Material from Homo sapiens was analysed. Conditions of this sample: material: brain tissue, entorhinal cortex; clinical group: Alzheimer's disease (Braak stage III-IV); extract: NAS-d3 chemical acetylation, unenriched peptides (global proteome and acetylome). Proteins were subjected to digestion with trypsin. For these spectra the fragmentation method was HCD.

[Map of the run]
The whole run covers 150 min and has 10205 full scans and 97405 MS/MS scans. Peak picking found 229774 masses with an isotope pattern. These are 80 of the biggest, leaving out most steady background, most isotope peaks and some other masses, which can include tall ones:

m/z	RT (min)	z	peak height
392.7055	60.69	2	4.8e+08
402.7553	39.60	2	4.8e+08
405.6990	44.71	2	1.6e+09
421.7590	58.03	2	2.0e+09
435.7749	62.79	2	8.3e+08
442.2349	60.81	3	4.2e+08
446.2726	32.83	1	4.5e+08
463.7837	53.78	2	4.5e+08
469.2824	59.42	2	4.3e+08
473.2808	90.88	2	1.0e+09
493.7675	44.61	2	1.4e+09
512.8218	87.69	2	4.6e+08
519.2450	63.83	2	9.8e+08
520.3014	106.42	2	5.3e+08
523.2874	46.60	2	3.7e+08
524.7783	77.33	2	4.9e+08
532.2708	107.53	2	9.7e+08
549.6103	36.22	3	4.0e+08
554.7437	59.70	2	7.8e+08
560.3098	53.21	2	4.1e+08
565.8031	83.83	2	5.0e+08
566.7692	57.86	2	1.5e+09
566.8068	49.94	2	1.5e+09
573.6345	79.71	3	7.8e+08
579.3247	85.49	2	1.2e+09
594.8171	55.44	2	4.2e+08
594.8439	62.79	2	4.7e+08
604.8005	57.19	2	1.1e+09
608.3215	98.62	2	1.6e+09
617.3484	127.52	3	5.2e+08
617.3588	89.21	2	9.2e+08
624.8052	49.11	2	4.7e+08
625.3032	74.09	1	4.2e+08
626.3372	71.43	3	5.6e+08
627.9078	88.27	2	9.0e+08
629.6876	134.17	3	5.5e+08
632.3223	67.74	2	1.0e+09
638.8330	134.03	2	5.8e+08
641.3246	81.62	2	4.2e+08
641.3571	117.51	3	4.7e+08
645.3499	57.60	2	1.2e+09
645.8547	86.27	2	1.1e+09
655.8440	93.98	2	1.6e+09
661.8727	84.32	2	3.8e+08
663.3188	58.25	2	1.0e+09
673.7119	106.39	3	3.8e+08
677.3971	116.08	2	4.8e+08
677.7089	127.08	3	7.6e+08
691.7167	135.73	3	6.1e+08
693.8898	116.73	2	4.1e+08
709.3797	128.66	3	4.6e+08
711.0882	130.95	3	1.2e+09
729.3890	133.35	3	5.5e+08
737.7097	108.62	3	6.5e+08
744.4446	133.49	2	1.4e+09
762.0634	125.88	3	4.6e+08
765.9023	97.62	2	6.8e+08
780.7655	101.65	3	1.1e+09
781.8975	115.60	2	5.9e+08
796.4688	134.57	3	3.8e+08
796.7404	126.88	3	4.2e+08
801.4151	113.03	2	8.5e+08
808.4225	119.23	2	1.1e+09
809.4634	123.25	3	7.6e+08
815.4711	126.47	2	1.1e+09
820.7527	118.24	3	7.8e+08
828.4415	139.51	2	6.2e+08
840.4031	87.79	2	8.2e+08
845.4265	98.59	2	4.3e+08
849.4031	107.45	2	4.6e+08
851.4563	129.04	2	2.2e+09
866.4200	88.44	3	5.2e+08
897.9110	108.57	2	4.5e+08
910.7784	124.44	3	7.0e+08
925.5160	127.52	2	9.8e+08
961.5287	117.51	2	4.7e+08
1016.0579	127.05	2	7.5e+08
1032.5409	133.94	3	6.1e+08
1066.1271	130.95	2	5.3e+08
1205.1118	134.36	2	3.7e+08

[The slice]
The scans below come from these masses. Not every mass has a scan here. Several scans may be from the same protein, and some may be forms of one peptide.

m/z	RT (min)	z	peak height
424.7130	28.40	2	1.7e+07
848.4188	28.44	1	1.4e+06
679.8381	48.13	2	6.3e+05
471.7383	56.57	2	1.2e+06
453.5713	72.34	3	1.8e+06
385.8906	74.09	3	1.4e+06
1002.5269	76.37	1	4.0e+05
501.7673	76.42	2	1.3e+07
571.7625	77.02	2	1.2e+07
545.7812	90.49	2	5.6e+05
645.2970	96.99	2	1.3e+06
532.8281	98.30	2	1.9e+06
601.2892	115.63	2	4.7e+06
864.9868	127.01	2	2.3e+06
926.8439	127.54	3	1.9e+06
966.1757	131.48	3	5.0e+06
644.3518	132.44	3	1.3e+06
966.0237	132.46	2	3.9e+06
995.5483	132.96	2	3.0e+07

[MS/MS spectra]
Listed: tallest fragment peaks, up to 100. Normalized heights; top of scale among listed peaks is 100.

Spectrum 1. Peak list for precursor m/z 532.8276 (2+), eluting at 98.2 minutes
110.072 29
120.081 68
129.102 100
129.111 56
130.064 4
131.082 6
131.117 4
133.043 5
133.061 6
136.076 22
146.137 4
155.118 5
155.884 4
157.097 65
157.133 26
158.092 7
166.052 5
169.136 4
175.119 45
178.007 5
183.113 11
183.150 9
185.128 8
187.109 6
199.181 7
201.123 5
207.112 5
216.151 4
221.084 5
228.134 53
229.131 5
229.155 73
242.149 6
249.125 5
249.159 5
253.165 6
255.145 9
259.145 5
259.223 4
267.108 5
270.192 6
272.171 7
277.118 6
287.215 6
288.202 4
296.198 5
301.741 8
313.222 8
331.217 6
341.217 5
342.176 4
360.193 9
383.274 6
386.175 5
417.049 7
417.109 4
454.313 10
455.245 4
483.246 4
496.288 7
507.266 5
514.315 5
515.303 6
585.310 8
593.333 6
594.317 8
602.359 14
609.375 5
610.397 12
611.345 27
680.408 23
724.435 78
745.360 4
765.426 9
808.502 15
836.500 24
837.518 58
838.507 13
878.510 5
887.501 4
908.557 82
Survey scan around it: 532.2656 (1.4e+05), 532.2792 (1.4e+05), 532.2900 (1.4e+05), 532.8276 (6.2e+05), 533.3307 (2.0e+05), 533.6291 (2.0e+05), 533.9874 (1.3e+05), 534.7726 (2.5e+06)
Annotated peaks: 229.155 [y(2)], 455.245 [y(4)], 611.345 [y(5)], 724.435 [y(6)], 837.518 [y(7)], 908.557 [y(8)], 157.097 [b(2)], 228.134 [b(3)], 341.217 [b(4)], 610.397 [b(6)], 836.500 [b(8)], 593.333 [y(5)-H2O], 594.317 [y(5)-NH3], 129.102 [a(2)], 313.222 [a(4)], 808.502 [a(8)], 157.133 [int AL-CO], 185.128 [int AL], 270.192 [int LR], 383.274 [int LLR], 454.313 [int ALLR], 496.288 [int LRPE]
Possible sequences:
* GVALLRPEPL, 0.99

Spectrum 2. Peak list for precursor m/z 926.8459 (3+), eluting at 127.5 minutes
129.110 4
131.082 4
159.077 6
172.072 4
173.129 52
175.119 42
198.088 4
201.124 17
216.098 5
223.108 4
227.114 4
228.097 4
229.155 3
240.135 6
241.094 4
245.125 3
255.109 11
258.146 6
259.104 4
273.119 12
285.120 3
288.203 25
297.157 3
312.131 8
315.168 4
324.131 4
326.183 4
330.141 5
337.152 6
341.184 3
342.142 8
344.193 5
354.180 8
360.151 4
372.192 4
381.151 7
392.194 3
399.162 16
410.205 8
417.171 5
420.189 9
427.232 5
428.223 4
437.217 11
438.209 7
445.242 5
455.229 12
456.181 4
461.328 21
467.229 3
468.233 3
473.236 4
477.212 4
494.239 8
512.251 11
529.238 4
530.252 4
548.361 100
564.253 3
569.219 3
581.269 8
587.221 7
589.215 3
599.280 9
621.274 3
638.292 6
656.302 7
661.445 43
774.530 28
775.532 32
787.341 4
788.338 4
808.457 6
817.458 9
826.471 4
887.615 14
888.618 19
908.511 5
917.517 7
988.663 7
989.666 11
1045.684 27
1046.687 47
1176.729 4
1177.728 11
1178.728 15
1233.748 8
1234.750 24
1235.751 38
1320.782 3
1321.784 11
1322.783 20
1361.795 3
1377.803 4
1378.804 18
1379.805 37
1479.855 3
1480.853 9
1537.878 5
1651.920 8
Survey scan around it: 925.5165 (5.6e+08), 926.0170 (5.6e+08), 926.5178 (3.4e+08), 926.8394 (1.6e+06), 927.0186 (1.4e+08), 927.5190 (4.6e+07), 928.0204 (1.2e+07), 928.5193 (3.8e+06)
Annotated peaks: no ion series assigned
Possible sequences: none found

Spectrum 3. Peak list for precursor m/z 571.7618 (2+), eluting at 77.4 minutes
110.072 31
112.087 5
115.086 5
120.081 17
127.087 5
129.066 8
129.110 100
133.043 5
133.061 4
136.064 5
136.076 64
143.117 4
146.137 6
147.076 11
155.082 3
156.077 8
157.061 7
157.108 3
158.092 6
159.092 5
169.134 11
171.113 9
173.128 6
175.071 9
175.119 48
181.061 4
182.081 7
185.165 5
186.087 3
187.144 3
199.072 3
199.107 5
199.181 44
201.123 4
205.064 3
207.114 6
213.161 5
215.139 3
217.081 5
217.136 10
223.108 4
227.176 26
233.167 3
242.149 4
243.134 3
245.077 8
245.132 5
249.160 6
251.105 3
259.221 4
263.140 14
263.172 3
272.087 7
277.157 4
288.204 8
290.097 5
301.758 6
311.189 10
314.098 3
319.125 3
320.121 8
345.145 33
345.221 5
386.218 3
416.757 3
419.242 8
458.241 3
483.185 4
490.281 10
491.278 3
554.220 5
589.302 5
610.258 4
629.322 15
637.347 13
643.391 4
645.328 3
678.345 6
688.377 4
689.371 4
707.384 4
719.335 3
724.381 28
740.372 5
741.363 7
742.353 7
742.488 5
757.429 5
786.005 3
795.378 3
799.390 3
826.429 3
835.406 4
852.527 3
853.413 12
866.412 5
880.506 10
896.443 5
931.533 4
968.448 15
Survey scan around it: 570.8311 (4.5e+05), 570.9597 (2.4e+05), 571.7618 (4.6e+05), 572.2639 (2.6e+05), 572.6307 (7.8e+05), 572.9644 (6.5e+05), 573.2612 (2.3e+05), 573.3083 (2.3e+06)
Annotated peaks: 175.119 [y(1)], 288.204 [y(2)], 419.242 [y(3)], 490.281 [y(4)], 637.347 [y(5)], 724.381 [y(6)], 853.413 [y(7)], 968.448 [y(8)], 175.071 [b(2)], 290.097 [b(3)], 157.108 [y(1)-H2O], 158.092 [y(1)-NH3], 835.406 [y(7)-H2O], 157.061 [b(2)-H2O], 272.087 [b(3)-H2O], 147.076 [a(2)], 112.087 [R-NH3 immonium], 120.081 [F immonium]
Possible sequences:
* SSDESFAMIR, 0.99

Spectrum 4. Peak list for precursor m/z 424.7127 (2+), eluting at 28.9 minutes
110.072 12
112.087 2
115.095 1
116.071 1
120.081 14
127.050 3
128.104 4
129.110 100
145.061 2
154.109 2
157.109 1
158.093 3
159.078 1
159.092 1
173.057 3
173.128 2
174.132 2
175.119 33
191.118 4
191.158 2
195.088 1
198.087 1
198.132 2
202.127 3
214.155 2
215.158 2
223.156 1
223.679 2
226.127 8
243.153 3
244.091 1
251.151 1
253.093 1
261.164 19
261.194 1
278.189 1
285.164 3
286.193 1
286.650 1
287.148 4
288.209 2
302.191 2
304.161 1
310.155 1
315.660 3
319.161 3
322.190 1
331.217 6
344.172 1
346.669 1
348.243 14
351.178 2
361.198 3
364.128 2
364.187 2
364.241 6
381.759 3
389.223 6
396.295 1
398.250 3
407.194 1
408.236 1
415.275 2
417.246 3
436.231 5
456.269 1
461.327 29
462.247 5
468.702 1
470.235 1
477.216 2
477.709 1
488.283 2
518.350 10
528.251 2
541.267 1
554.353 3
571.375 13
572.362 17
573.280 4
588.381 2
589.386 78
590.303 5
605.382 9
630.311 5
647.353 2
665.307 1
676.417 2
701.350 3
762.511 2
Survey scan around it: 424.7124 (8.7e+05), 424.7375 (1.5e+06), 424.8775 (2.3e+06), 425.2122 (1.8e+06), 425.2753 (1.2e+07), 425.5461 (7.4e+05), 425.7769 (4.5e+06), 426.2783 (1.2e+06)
Annotated peaks: 175.119 [y(1)], 322.190 [y(2)], 436.231 [y(3)], 287.148 [y(4)++], 630.311 [y(5)], 315.660 [y(5)++], 701.350 [y(6)], 351.178 [y(6)++], 157.109 [y(1)-H2O], 158.093 [y(1)-NH3], 191.118 [a(2)], 110.072 [H immonium], 112.087 [R-NH3 immonium], 120.081 [F immonium]
Possible sequences:
* FAGHNFR, 0.99

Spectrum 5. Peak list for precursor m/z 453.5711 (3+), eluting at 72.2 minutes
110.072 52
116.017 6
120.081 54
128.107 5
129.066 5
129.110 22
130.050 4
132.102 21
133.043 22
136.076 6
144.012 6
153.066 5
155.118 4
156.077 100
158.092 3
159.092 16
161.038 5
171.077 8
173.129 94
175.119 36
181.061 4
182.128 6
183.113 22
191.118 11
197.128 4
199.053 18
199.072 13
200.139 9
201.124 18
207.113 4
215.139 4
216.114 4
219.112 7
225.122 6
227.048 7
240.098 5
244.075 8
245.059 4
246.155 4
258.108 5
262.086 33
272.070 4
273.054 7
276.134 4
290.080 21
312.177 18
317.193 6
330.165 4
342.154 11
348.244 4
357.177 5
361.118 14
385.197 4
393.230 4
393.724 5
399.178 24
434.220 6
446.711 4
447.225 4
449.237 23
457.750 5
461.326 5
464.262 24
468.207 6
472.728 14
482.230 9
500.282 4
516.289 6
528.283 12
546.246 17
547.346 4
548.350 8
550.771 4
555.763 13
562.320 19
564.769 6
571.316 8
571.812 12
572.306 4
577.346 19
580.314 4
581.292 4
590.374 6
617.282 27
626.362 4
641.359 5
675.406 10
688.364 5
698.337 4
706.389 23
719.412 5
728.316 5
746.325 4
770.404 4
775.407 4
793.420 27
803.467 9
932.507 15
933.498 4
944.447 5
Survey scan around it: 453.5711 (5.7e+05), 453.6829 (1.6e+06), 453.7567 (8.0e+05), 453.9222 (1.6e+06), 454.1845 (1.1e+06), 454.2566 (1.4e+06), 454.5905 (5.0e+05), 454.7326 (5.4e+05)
Annotated peaks: 132.102 [y(1)], 219.112 [b(2)], 276.134 [b(3)], 944.447 [b(8)], 472.728 [b(8)++], 564.769 [b(10)++], 555.763 [b(10)-H2O++], 191.118 [a(2)], 110.072 [H immonium], 120.081 [F immonium]
Possible sequences:
* FAGHNFRNPSVL, 0.35
Probably mixed in: LSEIFAAR, 2+, precursor 453.76. Ions: 175.119 [y(1)], 201.124 [b(2)], 246.155 [y(2)], 317.193 [y(3)], 330.165 [b(3)], 464.262 [y(4)], 577.346 [y(5)], 706.389 [y(6)], 793.420 [y(7)]

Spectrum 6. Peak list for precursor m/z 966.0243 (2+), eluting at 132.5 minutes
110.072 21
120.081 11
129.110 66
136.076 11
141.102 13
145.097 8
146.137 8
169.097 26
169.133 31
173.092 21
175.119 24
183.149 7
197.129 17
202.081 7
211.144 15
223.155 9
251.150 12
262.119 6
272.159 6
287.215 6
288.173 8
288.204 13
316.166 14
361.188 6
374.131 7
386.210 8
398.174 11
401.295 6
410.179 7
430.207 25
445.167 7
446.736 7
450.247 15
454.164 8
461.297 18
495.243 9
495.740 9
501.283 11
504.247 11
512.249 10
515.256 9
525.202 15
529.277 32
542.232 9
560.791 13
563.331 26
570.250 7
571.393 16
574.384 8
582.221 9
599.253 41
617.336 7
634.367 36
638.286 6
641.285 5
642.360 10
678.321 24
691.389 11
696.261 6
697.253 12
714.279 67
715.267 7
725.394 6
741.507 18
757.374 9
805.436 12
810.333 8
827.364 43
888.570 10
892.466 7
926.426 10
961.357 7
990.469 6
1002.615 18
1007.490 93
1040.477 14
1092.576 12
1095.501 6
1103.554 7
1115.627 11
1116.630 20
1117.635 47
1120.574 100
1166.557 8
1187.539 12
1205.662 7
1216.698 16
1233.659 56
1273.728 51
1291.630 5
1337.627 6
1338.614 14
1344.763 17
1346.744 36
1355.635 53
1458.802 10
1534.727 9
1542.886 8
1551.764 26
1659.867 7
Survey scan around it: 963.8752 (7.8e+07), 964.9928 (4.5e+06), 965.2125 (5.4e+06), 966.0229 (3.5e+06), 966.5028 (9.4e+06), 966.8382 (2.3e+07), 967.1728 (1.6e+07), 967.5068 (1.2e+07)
Annotated peaks: 175.119 [y(1)], 288.204 [y(2)], 571.393 [y(5)], 741.507 [y(7)], 888.570 [y(8)], 1002.615 [y(9)], 1117.635 [y(10)], 1216.698 [y(11)], 1273.728 [y(12)], 1344.763 [y(13)], 1458.802 [y(14)], 1659.867 [y(16)], 173.092 [b(2)], 272.159 [b(3)], 570.250 [b(6)-NH3], 641.285 [b(7)-NH3], 145.097 [a(2)], 120.081 [F immonium]
Possible sequences:
* TAVSNNAGVDNFGLGLLLR, 0.99

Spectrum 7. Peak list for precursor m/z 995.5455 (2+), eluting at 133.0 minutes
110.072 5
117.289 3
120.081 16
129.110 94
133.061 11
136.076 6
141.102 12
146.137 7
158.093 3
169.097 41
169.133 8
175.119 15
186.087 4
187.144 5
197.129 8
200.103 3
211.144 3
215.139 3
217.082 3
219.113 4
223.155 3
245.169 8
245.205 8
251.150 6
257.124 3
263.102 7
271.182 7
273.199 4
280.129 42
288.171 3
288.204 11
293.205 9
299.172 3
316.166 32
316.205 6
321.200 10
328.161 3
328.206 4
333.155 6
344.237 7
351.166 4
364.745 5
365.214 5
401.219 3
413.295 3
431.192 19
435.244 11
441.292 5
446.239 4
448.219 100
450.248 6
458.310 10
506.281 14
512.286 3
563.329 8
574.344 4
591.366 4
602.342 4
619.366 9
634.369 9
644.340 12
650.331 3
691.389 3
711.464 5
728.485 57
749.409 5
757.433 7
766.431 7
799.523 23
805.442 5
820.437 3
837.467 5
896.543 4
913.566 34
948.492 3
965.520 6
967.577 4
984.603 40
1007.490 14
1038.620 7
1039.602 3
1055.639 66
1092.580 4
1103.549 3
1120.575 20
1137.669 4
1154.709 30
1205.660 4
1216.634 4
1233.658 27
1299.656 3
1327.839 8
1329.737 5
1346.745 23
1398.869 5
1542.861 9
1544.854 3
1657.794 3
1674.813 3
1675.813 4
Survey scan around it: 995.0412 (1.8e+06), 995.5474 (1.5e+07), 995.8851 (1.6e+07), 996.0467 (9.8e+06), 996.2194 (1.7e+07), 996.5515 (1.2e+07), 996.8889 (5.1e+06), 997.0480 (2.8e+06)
Annotated peaks: 133.061 [y(1)], 280.129 [y(2)], 351.166 [y(3)], 448.219 [y(4)], 644.340 [y(6)], 251.150 [b(2)], 450.248 [b(4)], 563.329 [b(5)], 634.369 [b(6)], 691.389 [b(7)], 1007.490 [b(10)], 1120.575 [b(11)], 1233.658 [b(12)], 1346.745 [b(13)], 1542.861 [b(15)], 263.102 [y(2)-NH3], 333.155 [y(3)-H2O], 431.192 [y(4)-NH3], 1103.549 [b(11)-NH3], 1216.634 [b(12)-NH3], 223.155 [a(2)], 1092.580 [a(11)], 1205.660 [a(12)], 316.166 [int PAF], 512.286 [int PVPAF], 110.072 [H immonium], 120.081 [F immonium]
Possible sequences:
* HIAQLAGNSDLILPVPAFN, 0.99

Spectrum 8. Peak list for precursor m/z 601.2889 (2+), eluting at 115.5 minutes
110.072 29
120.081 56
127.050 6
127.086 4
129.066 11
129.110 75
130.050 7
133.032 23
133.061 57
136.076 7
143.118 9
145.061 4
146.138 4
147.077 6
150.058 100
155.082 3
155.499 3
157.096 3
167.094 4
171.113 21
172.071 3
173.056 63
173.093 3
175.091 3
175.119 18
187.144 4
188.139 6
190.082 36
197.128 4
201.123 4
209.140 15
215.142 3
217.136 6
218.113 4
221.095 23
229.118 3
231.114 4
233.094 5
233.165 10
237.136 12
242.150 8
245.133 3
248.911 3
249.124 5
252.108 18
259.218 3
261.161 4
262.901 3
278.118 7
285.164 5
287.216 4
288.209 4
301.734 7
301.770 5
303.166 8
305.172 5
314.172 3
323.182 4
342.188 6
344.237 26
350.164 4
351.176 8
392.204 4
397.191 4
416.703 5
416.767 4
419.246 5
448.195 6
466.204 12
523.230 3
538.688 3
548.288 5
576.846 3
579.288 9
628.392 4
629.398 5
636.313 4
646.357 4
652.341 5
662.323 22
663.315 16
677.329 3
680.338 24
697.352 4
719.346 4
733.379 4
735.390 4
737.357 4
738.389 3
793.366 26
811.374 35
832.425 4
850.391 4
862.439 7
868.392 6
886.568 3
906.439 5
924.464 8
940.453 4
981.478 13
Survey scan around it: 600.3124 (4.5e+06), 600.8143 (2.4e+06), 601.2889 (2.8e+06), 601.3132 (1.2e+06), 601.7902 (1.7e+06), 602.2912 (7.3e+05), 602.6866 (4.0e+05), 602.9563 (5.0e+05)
Annotated peaks: 150.058 [y(1)], 221.095 [y(2)], 278.118 [y(3)], 252.108 [b(3)], 351.176 [b(4)], 466.204 [b(5)], 579.288 [b(6)], 680.338 [b(7)], 811.374 [b(8)], 924.464 [b(9)], 981.478 [b(10)], 448.195 [b(5)-H2O], 662.323 [b(7)-H2O], 793.366 [b(8)-H2O], 397.191 [b(8)-H2O++], 906.439 [b(9)-H2O], 323.182 [a(4)], 652.341 [a(7)], 242.150 [int LGA], 110.072 [H immonium]
Possible sequences:
* GGHVDLTMLGAM, 0.99

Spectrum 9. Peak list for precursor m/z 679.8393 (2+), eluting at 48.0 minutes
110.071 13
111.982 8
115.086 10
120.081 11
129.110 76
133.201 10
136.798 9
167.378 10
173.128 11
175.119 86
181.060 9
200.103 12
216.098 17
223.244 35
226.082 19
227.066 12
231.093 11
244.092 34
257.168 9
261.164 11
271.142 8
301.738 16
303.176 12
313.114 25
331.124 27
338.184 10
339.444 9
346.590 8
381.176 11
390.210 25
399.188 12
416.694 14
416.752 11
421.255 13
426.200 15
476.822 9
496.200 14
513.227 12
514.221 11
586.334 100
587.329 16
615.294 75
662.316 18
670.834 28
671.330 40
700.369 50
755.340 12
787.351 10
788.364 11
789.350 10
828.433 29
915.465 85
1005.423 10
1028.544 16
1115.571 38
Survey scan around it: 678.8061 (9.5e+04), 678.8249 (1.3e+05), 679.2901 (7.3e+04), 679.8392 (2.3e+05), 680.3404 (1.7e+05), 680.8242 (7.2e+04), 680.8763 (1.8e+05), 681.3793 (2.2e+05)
Annotated peaks: 175.119 [y(1)], 303.176 [y(2)], 390.210 [y(3)], 586.334 [y(5)], 700.369 [y(6)], 828.433 [y(7)], 915.465 [y(8)], 1028.544 [y(9)], 1115.571 [y(10)], 244.092 [b(2)], 331.124 [b(3)], 226.082 [b(2)-H2O], 227.066 [b(2)-NH3], 313.114 [b(3)-H2O], 426.200 [b(4)-H2O], 513.227 [b(5)-H2O], 514.221 [b(5)-NH3], 755.340 [b(7)-H2O], 216.098 [a(2)], 670.834 [precursor-H2O++], 671.330 [precursor-NH3++]
Possible sequences:
* QDSLSQNPVSQR, 0.99

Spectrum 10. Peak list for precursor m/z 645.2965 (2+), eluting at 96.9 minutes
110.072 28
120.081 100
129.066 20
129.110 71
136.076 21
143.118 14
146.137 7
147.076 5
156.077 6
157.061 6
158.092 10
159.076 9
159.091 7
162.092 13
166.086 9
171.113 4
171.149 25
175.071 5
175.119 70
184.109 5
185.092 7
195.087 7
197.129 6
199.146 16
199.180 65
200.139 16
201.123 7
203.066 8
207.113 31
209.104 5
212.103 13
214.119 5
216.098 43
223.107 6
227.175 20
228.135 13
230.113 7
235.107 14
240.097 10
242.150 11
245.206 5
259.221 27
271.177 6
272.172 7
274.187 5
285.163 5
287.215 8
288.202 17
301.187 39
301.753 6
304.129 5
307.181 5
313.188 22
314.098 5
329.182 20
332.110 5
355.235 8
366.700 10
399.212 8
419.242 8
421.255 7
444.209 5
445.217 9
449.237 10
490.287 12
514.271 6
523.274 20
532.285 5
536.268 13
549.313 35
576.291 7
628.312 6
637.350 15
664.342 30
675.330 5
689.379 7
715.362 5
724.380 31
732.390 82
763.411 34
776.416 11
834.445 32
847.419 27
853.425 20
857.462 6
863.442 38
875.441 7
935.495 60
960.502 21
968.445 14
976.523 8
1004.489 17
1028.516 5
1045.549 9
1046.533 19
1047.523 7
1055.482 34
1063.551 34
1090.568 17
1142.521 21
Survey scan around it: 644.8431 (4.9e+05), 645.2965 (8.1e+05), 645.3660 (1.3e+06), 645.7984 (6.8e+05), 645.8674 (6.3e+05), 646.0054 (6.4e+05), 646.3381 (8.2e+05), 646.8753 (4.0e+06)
Against scan 3, this peptide measures about 147.07 Da heavier. Recurring here: scan 3's y(1), y(2), y(3), y(4), y(5), y(6), y(7) and y(8).
Annotated peaks: 175.119 [y(1)], 288.202 [y(2)], 419.242 [y(3)], 490.287 [y(4)], 637.350 [y(5)], 724.380 [y(6)], 853.425 [y(7)], 968.445 [y(8)], 1055.482 [y(9)], 1142.521 [y(10)], 235.107 [b(2)], 158.092 [y(1)-NH3], 271.177 [y(2)-NH3], 304.129 [b(3)-H2O], 207.113 [a(2)], 314.098 [int SDE-H2O], 332.110 [int SDE], 120.081 [F immonium]
Possible sequences:
* FSSDESFAMIR, 0.99

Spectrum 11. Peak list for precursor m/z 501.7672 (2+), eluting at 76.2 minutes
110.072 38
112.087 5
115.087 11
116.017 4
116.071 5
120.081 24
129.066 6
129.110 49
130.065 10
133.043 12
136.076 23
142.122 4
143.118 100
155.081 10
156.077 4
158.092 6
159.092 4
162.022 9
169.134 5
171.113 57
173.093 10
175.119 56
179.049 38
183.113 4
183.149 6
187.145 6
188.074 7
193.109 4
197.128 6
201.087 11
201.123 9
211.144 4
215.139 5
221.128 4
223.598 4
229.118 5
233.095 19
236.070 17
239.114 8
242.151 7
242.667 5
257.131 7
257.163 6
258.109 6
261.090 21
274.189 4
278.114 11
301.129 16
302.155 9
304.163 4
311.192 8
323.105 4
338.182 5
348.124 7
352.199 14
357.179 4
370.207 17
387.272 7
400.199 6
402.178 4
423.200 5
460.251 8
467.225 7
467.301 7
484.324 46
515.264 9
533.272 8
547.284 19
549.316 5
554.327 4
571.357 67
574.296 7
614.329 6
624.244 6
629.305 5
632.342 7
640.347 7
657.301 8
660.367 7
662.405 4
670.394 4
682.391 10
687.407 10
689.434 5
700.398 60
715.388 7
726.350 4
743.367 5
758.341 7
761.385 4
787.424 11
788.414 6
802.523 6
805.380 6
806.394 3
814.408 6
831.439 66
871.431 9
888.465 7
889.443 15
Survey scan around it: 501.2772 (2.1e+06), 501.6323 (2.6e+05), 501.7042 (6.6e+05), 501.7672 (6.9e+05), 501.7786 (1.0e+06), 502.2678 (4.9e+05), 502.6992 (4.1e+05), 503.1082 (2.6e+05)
Annotated peaks: 370.207 [y(3)], 533.272 [y(4)], 632.342 [y(5)], 761.385 [y(6)], 889.443 [y(8)], 171.113 [b(2)], 242.151 [b(3)], 871.431 [b(8)], 215.139 [y(2)-H2O], 352.199 [y(3)-H2O], 515.264 [y(4)-H2O], 614.329 [y(5)-H2O], 743.367 [y(6)-H2O], 814.408 [y(7)-H2O], 143.118 [a(2)], 258.109 [int GAE], 357.179 [int GAEV], 400.199 [int VYH], 402.178 [int YHT], 110.072 [H immonium], 136.076 [Y immonium]
Possible sequences:
* LGAEVYHTL, 0.99

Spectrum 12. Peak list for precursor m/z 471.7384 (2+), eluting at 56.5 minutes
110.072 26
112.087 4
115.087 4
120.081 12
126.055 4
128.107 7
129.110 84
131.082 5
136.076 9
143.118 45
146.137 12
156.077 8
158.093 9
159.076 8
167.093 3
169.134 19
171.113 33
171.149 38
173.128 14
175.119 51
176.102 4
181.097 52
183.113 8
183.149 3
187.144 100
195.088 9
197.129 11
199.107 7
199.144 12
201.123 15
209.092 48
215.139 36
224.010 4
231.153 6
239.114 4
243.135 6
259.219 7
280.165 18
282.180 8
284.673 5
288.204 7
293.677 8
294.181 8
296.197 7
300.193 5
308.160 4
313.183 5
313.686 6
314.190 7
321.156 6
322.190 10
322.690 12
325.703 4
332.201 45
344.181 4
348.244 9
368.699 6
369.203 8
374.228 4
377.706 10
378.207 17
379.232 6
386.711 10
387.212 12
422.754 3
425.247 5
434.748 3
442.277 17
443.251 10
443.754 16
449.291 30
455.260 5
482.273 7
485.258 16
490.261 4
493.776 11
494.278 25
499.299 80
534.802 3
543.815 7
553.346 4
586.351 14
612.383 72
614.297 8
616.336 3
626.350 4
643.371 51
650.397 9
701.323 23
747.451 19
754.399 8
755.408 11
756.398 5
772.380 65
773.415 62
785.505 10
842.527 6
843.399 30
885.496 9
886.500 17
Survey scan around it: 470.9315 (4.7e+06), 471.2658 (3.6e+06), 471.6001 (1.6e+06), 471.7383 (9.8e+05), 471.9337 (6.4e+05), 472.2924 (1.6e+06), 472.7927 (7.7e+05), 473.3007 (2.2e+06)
Annotated peaks: 175.119 [y(1)], 485.258 [y(3)], 614.297 [y(4)], 701.323 [y(5)], 843.399 [y(7)], 171.113 [b(2)], 158.093 [y(1)-NH3], 321.156 [y(2)-NH3], 143.118 [a(2)], 112.087 [R-NH3 immonium], 120.081 [F immonium], 136.076 [Y immonium]
Possible sequences:
* VAASEFYR, 0.85

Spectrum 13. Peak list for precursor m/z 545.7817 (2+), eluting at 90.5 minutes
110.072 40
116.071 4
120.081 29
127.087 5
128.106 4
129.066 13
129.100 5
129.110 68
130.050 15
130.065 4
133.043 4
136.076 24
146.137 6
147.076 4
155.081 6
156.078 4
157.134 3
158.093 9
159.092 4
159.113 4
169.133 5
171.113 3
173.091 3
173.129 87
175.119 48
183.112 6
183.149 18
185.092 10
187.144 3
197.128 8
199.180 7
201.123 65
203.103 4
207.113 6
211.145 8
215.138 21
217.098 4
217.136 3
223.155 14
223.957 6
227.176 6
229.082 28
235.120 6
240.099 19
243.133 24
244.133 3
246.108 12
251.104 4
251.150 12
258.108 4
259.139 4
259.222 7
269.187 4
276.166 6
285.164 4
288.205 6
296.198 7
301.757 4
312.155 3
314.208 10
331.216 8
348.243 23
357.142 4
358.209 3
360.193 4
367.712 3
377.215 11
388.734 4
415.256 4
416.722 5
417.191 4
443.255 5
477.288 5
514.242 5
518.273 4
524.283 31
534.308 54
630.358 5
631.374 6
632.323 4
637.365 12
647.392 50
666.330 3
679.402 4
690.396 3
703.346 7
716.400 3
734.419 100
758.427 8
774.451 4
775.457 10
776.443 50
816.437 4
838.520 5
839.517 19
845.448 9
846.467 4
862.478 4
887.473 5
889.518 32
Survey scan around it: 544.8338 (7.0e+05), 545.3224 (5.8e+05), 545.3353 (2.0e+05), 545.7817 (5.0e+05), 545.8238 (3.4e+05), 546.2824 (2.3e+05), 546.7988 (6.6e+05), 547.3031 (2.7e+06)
Annotated peaks: 175.119 [y(1)], 276.166 [y(2)], 377.215 [y(3)], 524.283 [y(4)], 637.365 [y(5)], 734.419 [y(6)], 367.712 [y(6)++], 862.478 [y(7)], 229.082 [b(2)], 357.142 [b(3)], 158.093 [y(1)-NH3], 259.139 [y(2)-NH3], 360.193 [y(3)-NH3], 716.400 [y(6)-H2O], 845.448 [y(7)-NH3], 120.081 [F immonium]
Possible sequences:
* [+42.0106]-GEQPIFTTR, 0.99

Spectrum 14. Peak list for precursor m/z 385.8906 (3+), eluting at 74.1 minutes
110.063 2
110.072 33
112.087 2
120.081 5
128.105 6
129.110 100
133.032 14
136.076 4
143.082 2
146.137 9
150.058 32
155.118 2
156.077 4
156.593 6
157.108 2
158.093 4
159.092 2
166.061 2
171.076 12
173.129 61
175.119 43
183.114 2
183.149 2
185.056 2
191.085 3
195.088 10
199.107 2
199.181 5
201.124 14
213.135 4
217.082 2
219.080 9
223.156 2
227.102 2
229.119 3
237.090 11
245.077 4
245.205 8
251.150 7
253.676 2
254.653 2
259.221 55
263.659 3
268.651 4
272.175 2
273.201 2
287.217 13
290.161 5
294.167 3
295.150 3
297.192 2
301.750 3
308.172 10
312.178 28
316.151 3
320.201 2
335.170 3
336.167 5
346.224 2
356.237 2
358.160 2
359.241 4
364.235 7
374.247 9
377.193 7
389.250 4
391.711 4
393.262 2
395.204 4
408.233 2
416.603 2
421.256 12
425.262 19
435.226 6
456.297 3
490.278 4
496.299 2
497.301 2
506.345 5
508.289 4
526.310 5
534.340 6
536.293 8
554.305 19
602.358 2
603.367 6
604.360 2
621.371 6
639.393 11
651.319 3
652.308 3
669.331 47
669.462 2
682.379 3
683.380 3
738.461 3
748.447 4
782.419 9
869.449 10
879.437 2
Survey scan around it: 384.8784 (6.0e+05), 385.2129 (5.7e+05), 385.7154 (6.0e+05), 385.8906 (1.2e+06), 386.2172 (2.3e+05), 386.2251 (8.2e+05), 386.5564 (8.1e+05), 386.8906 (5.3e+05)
Annotated peaks: 175.119 [y(1)], 312.178 [y(2)], 156.593 [y(2)++], 425.262 [y(3)], 213.135 [y(3)++], 554.305 [y(4)], 669.331 [y(5)], 335.170 [y(5)++], 782.419 [y(6)], 391.711 [y(6)++], 374.247 [b(3)], 602.358 [b(5)], 157.108 [y(1)-H2O], 158.093 [y(1)-NH3], 294.167 [y(2)-H2O], 295.150 [y(2)-NH3], 408.233 [y(3)-NH3], 536.293 [y(4)-H2O], 268.651 [y(4)-H2O++], 651.319 [y(5)-H2O], 652.308 [y(5)-NH3], 356.237 [b(3)-H2O], 199.181 [a(2)], 358.160 [int IDE], 110.072 [H immonium], 112.087 [R-NH3 immonium], 120.081 [F immonium]
Possible sequences:
* ILFIDEIHR, 0.99

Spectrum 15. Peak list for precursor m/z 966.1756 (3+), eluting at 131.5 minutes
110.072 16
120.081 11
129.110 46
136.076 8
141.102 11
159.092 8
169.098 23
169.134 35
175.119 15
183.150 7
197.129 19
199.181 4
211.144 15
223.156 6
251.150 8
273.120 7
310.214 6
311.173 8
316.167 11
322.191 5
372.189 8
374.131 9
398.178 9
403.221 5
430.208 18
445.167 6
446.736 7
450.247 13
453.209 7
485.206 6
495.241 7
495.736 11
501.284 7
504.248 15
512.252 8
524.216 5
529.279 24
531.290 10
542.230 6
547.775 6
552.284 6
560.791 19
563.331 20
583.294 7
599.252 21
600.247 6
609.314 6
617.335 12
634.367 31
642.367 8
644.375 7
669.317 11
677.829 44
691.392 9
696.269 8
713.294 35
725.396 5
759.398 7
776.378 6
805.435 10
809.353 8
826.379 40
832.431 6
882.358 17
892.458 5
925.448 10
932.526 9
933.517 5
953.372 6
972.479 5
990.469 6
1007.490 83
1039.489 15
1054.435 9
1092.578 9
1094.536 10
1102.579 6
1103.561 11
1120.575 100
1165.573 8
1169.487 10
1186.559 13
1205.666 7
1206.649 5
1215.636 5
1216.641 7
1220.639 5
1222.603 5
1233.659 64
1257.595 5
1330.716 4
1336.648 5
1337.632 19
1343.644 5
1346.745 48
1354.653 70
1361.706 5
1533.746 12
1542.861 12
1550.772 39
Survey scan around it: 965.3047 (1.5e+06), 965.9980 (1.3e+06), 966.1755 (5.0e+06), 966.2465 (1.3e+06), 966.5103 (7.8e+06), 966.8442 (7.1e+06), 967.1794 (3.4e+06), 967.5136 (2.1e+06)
Against scan 7, the neutral mass is about 906.43 Da heavier. Shared peaks include scan 7's b(5), b(6), b(7), b(10), b(11), b(12), b(13) and b(15). Moved by the same mass: that scan's y(1) to 1039.489 (y(11) here), y(2) to 1186.559 (y(12) here), y(3) to 1257.595 (y(13) here), y(4) to 1354.653 (y(14) here), y(6) to 1550.772 (y(16) here).
Annotated peaks: 398.178 [y(4)], 485.206 [y(5)], 542.230 [y(6)], 599.252 [y(7)], 713.294 [y(8)], 826.379 [y(9)], 925.448 [y(10)], 1039.489 [y(11)], 1186.559 [y(12)], 1257.595 [y(13)], 1354.653 [y(14)], 677.829 [y(14)++], 1550.772 [y(16)], 832.431 [y(17)++], 1103.561 [y(22)++], 251.150 [b(2)], 322.191 [b(3)], 450.247 [b(4)], 563.331 [b(5)], 634.367 [b(6)], 691.392 [b(7)], 805.435 [b(8)], 403.221 [b(8)++], 892.458 [b(9)], 446.736 [b(9)++], 1007.490 [b(10)], 504.248 [b(10)++], 1120.575 [b(11)], 560.791 [b(11)++], 1233.659 [b(12)], 617.335 [b(12)++], 1346.745 [b(13)], 1542.861 [b(15)], 1206.649 [b(24)++], 524.216 [y(6)-H2O], 696.269 [y(8)-NH3], 809.353 [y(9)-NH3], 1336.648 [y(14)-H2O], 1337.632 [y(14)-NH3], 669.317 [y(14)-NH3++], 1533.746 [y(16)-NH3], 990.469 [b(10)-NH3], 495.241 [b(10)-H2O++], 495.736 [b(10)-NH3++], 552.284 [b(11)-NH3++], 1215.636 [b(12)-H2O], 1216.641 [b(12)-NH3], 223.156 [a(2)], 1092.578 [a(11)], 1205.666 [a(12)], 141.102 [int PA-CO], 169.098 [int PA], 169.134 [int PV-CO], 183.150 [int LP-CO], 197.129 [int PV], 211.144 [int LP], 310.214 [int LPV], 316.167 [int PAF], 374.131 [int GNSD], 430.208 [int PAFN], 529.279 [int PAFNV], 110.072 [H immonium], 120.081 [F immonium]
Possible sequences:
* HIAQLAGNSDLILPVPAFNVINGGSHAGN, 0.99

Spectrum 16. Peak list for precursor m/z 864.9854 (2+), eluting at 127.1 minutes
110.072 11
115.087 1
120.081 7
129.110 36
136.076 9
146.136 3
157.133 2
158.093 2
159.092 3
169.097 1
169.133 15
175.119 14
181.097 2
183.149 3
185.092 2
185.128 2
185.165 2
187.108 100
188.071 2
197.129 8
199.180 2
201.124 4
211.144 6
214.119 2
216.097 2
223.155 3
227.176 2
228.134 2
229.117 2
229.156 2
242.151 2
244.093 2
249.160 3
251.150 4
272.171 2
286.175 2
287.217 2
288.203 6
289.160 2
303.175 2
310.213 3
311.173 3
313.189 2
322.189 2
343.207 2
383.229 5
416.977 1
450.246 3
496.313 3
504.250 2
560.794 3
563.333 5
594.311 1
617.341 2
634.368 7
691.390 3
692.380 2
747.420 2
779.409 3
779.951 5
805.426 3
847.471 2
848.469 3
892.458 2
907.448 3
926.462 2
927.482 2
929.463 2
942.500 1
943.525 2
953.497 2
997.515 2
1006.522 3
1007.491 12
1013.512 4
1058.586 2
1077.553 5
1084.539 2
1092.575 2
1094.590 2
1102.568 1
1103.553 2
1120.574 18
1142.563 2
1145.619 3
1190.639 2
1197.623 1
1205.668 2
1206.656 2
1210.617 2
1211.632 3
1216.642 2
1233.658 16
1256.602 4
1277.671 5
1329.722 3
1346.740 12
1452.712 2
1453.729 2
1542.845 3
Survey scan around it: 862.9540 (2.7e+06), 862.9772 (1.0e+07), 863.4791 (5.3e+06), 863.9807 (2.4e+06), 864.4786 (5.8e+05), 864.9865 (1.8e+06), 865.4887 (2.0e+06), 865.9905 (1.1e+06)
Against scan 7, this peptide measures about 261.12 Da lighter. The peaks in common include scan 7's b(5), b(6), b(7), b(10), b(11), b(12), b(13) and b(15). Moved by the same mass: scan 7's y(6) to 383.229 (y(4) here).
Annotated peaks: 187.108 [y(2)], 286.175 [y(3)], 383.229 [y(4)], 496.313 [y(5)], 251.150 [b(2)], 322.189 [b(3)], 450.246 [b(4)], 563.333 [b(5)], 634.368 [b(6)], 691.390 [b(7)], 805.426 [b(8)], 892.458 [b(9)], 1007.491 [b(10)], 504.250 [b(10)++], 1120.574 [b(11)], 560.794 [b(11)++], 1233.658 [b(12)], 617.341 [b(12)++], 1346.740 [b(13)], 1542.845 [b(15)], 169.097 [y(2)-H2O], 1102.568 [b(11)-H2O], 1103.553 [b(11)-NH3], 1216.642 [b(12)-NH3], 1329.722 [b(13)-NH3], 223.155 [a(2)], 1092.575 [a(11)], 1205.668 [a(12)], 157.133 [int IA-CO], 169.133 [int PV-CO], 183.149 [int LP-CO], 185.128 [int IA], 197.129 [int PV], 199.180 [int LI-CO], 201.124 [int DL-CO], 211.144 [int LP], 227.176 [int LI], 229.117 [int DL], 242.151 [int QL], 310.213 [int LPV], 313.189 [int IAQ], 110.072 [H immonium]
Possible sequences:
* HIAQLAGNSDLILPVPA, 0.99

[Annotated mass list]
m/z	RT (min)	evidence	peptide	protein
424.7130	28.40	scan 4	FAGHNFR	ENO2
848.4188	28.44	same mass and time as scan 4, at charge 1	FAGHNFR	ENO2
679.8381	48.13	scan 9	QDSLSQNPVSQR	GRIN2A
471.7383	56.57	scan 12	VAASEFYR	ENO2 (or a close relative)
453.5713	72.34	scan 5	FAGHNFRNPSVL (only a guess)	ENO2, if the peptide is right
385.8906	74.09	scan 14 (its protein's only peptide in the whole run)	ILFIDEIHR	WRNIP1 (rests on one peptide)
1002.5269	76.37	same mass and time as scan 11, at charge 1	LGAEVYHTL	ENO2
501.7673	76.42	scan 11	LGAEVYHTL	ENO2
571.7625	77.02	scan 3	SSDESFAMIR	OXCT1
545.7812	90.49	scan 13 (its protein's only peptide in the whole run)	[+42.0106]-GEQPIFTTR	HOMER2 (rests on one peptide)
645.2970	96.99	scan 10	FSSDESFAMIR	OXCT1
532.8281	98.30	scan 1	GVALLRPEPL	ABHD16A
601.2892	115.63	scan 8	GGHVDLTMLGAM	OXCT1
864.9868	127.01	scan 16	HIAQLAGNSDLILPVPA	ENO2
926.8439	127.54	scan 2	unassigned	-
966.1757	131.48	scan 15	HIAQLAGNSDLILPVPAFNVINGGSHAGN	ENO2
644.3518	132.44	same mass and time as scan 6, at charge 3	TAVSNNAGVDNFGLGLLLR	OXCT1
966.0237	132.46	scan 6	TAVSNNAGVDNFGLGLLLR	OXCT1
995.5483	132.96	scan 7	HIAQLAGNSDLILPVPAFN	ENO2

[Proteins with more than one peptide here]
- Scans 3, 6, 8 and 10: 4 peptides of Succinyl-CoA:3-ketoacid coenzyme A transferase 1, mitochondrial (OXCT1, P55809). These scans cover residues 86-104 and 380-402 of its 520 residues.
- Scans 4, 7, 11, 12, 15 and 16: 6 peptides of Gamma-enolase (ENO2, P09104). These scans cover residues 133-161, 184-192, 246-253 and 423-429 of its 434 residues. 1 of the peptides could also come from a close relative. Scan 5 may belong here too.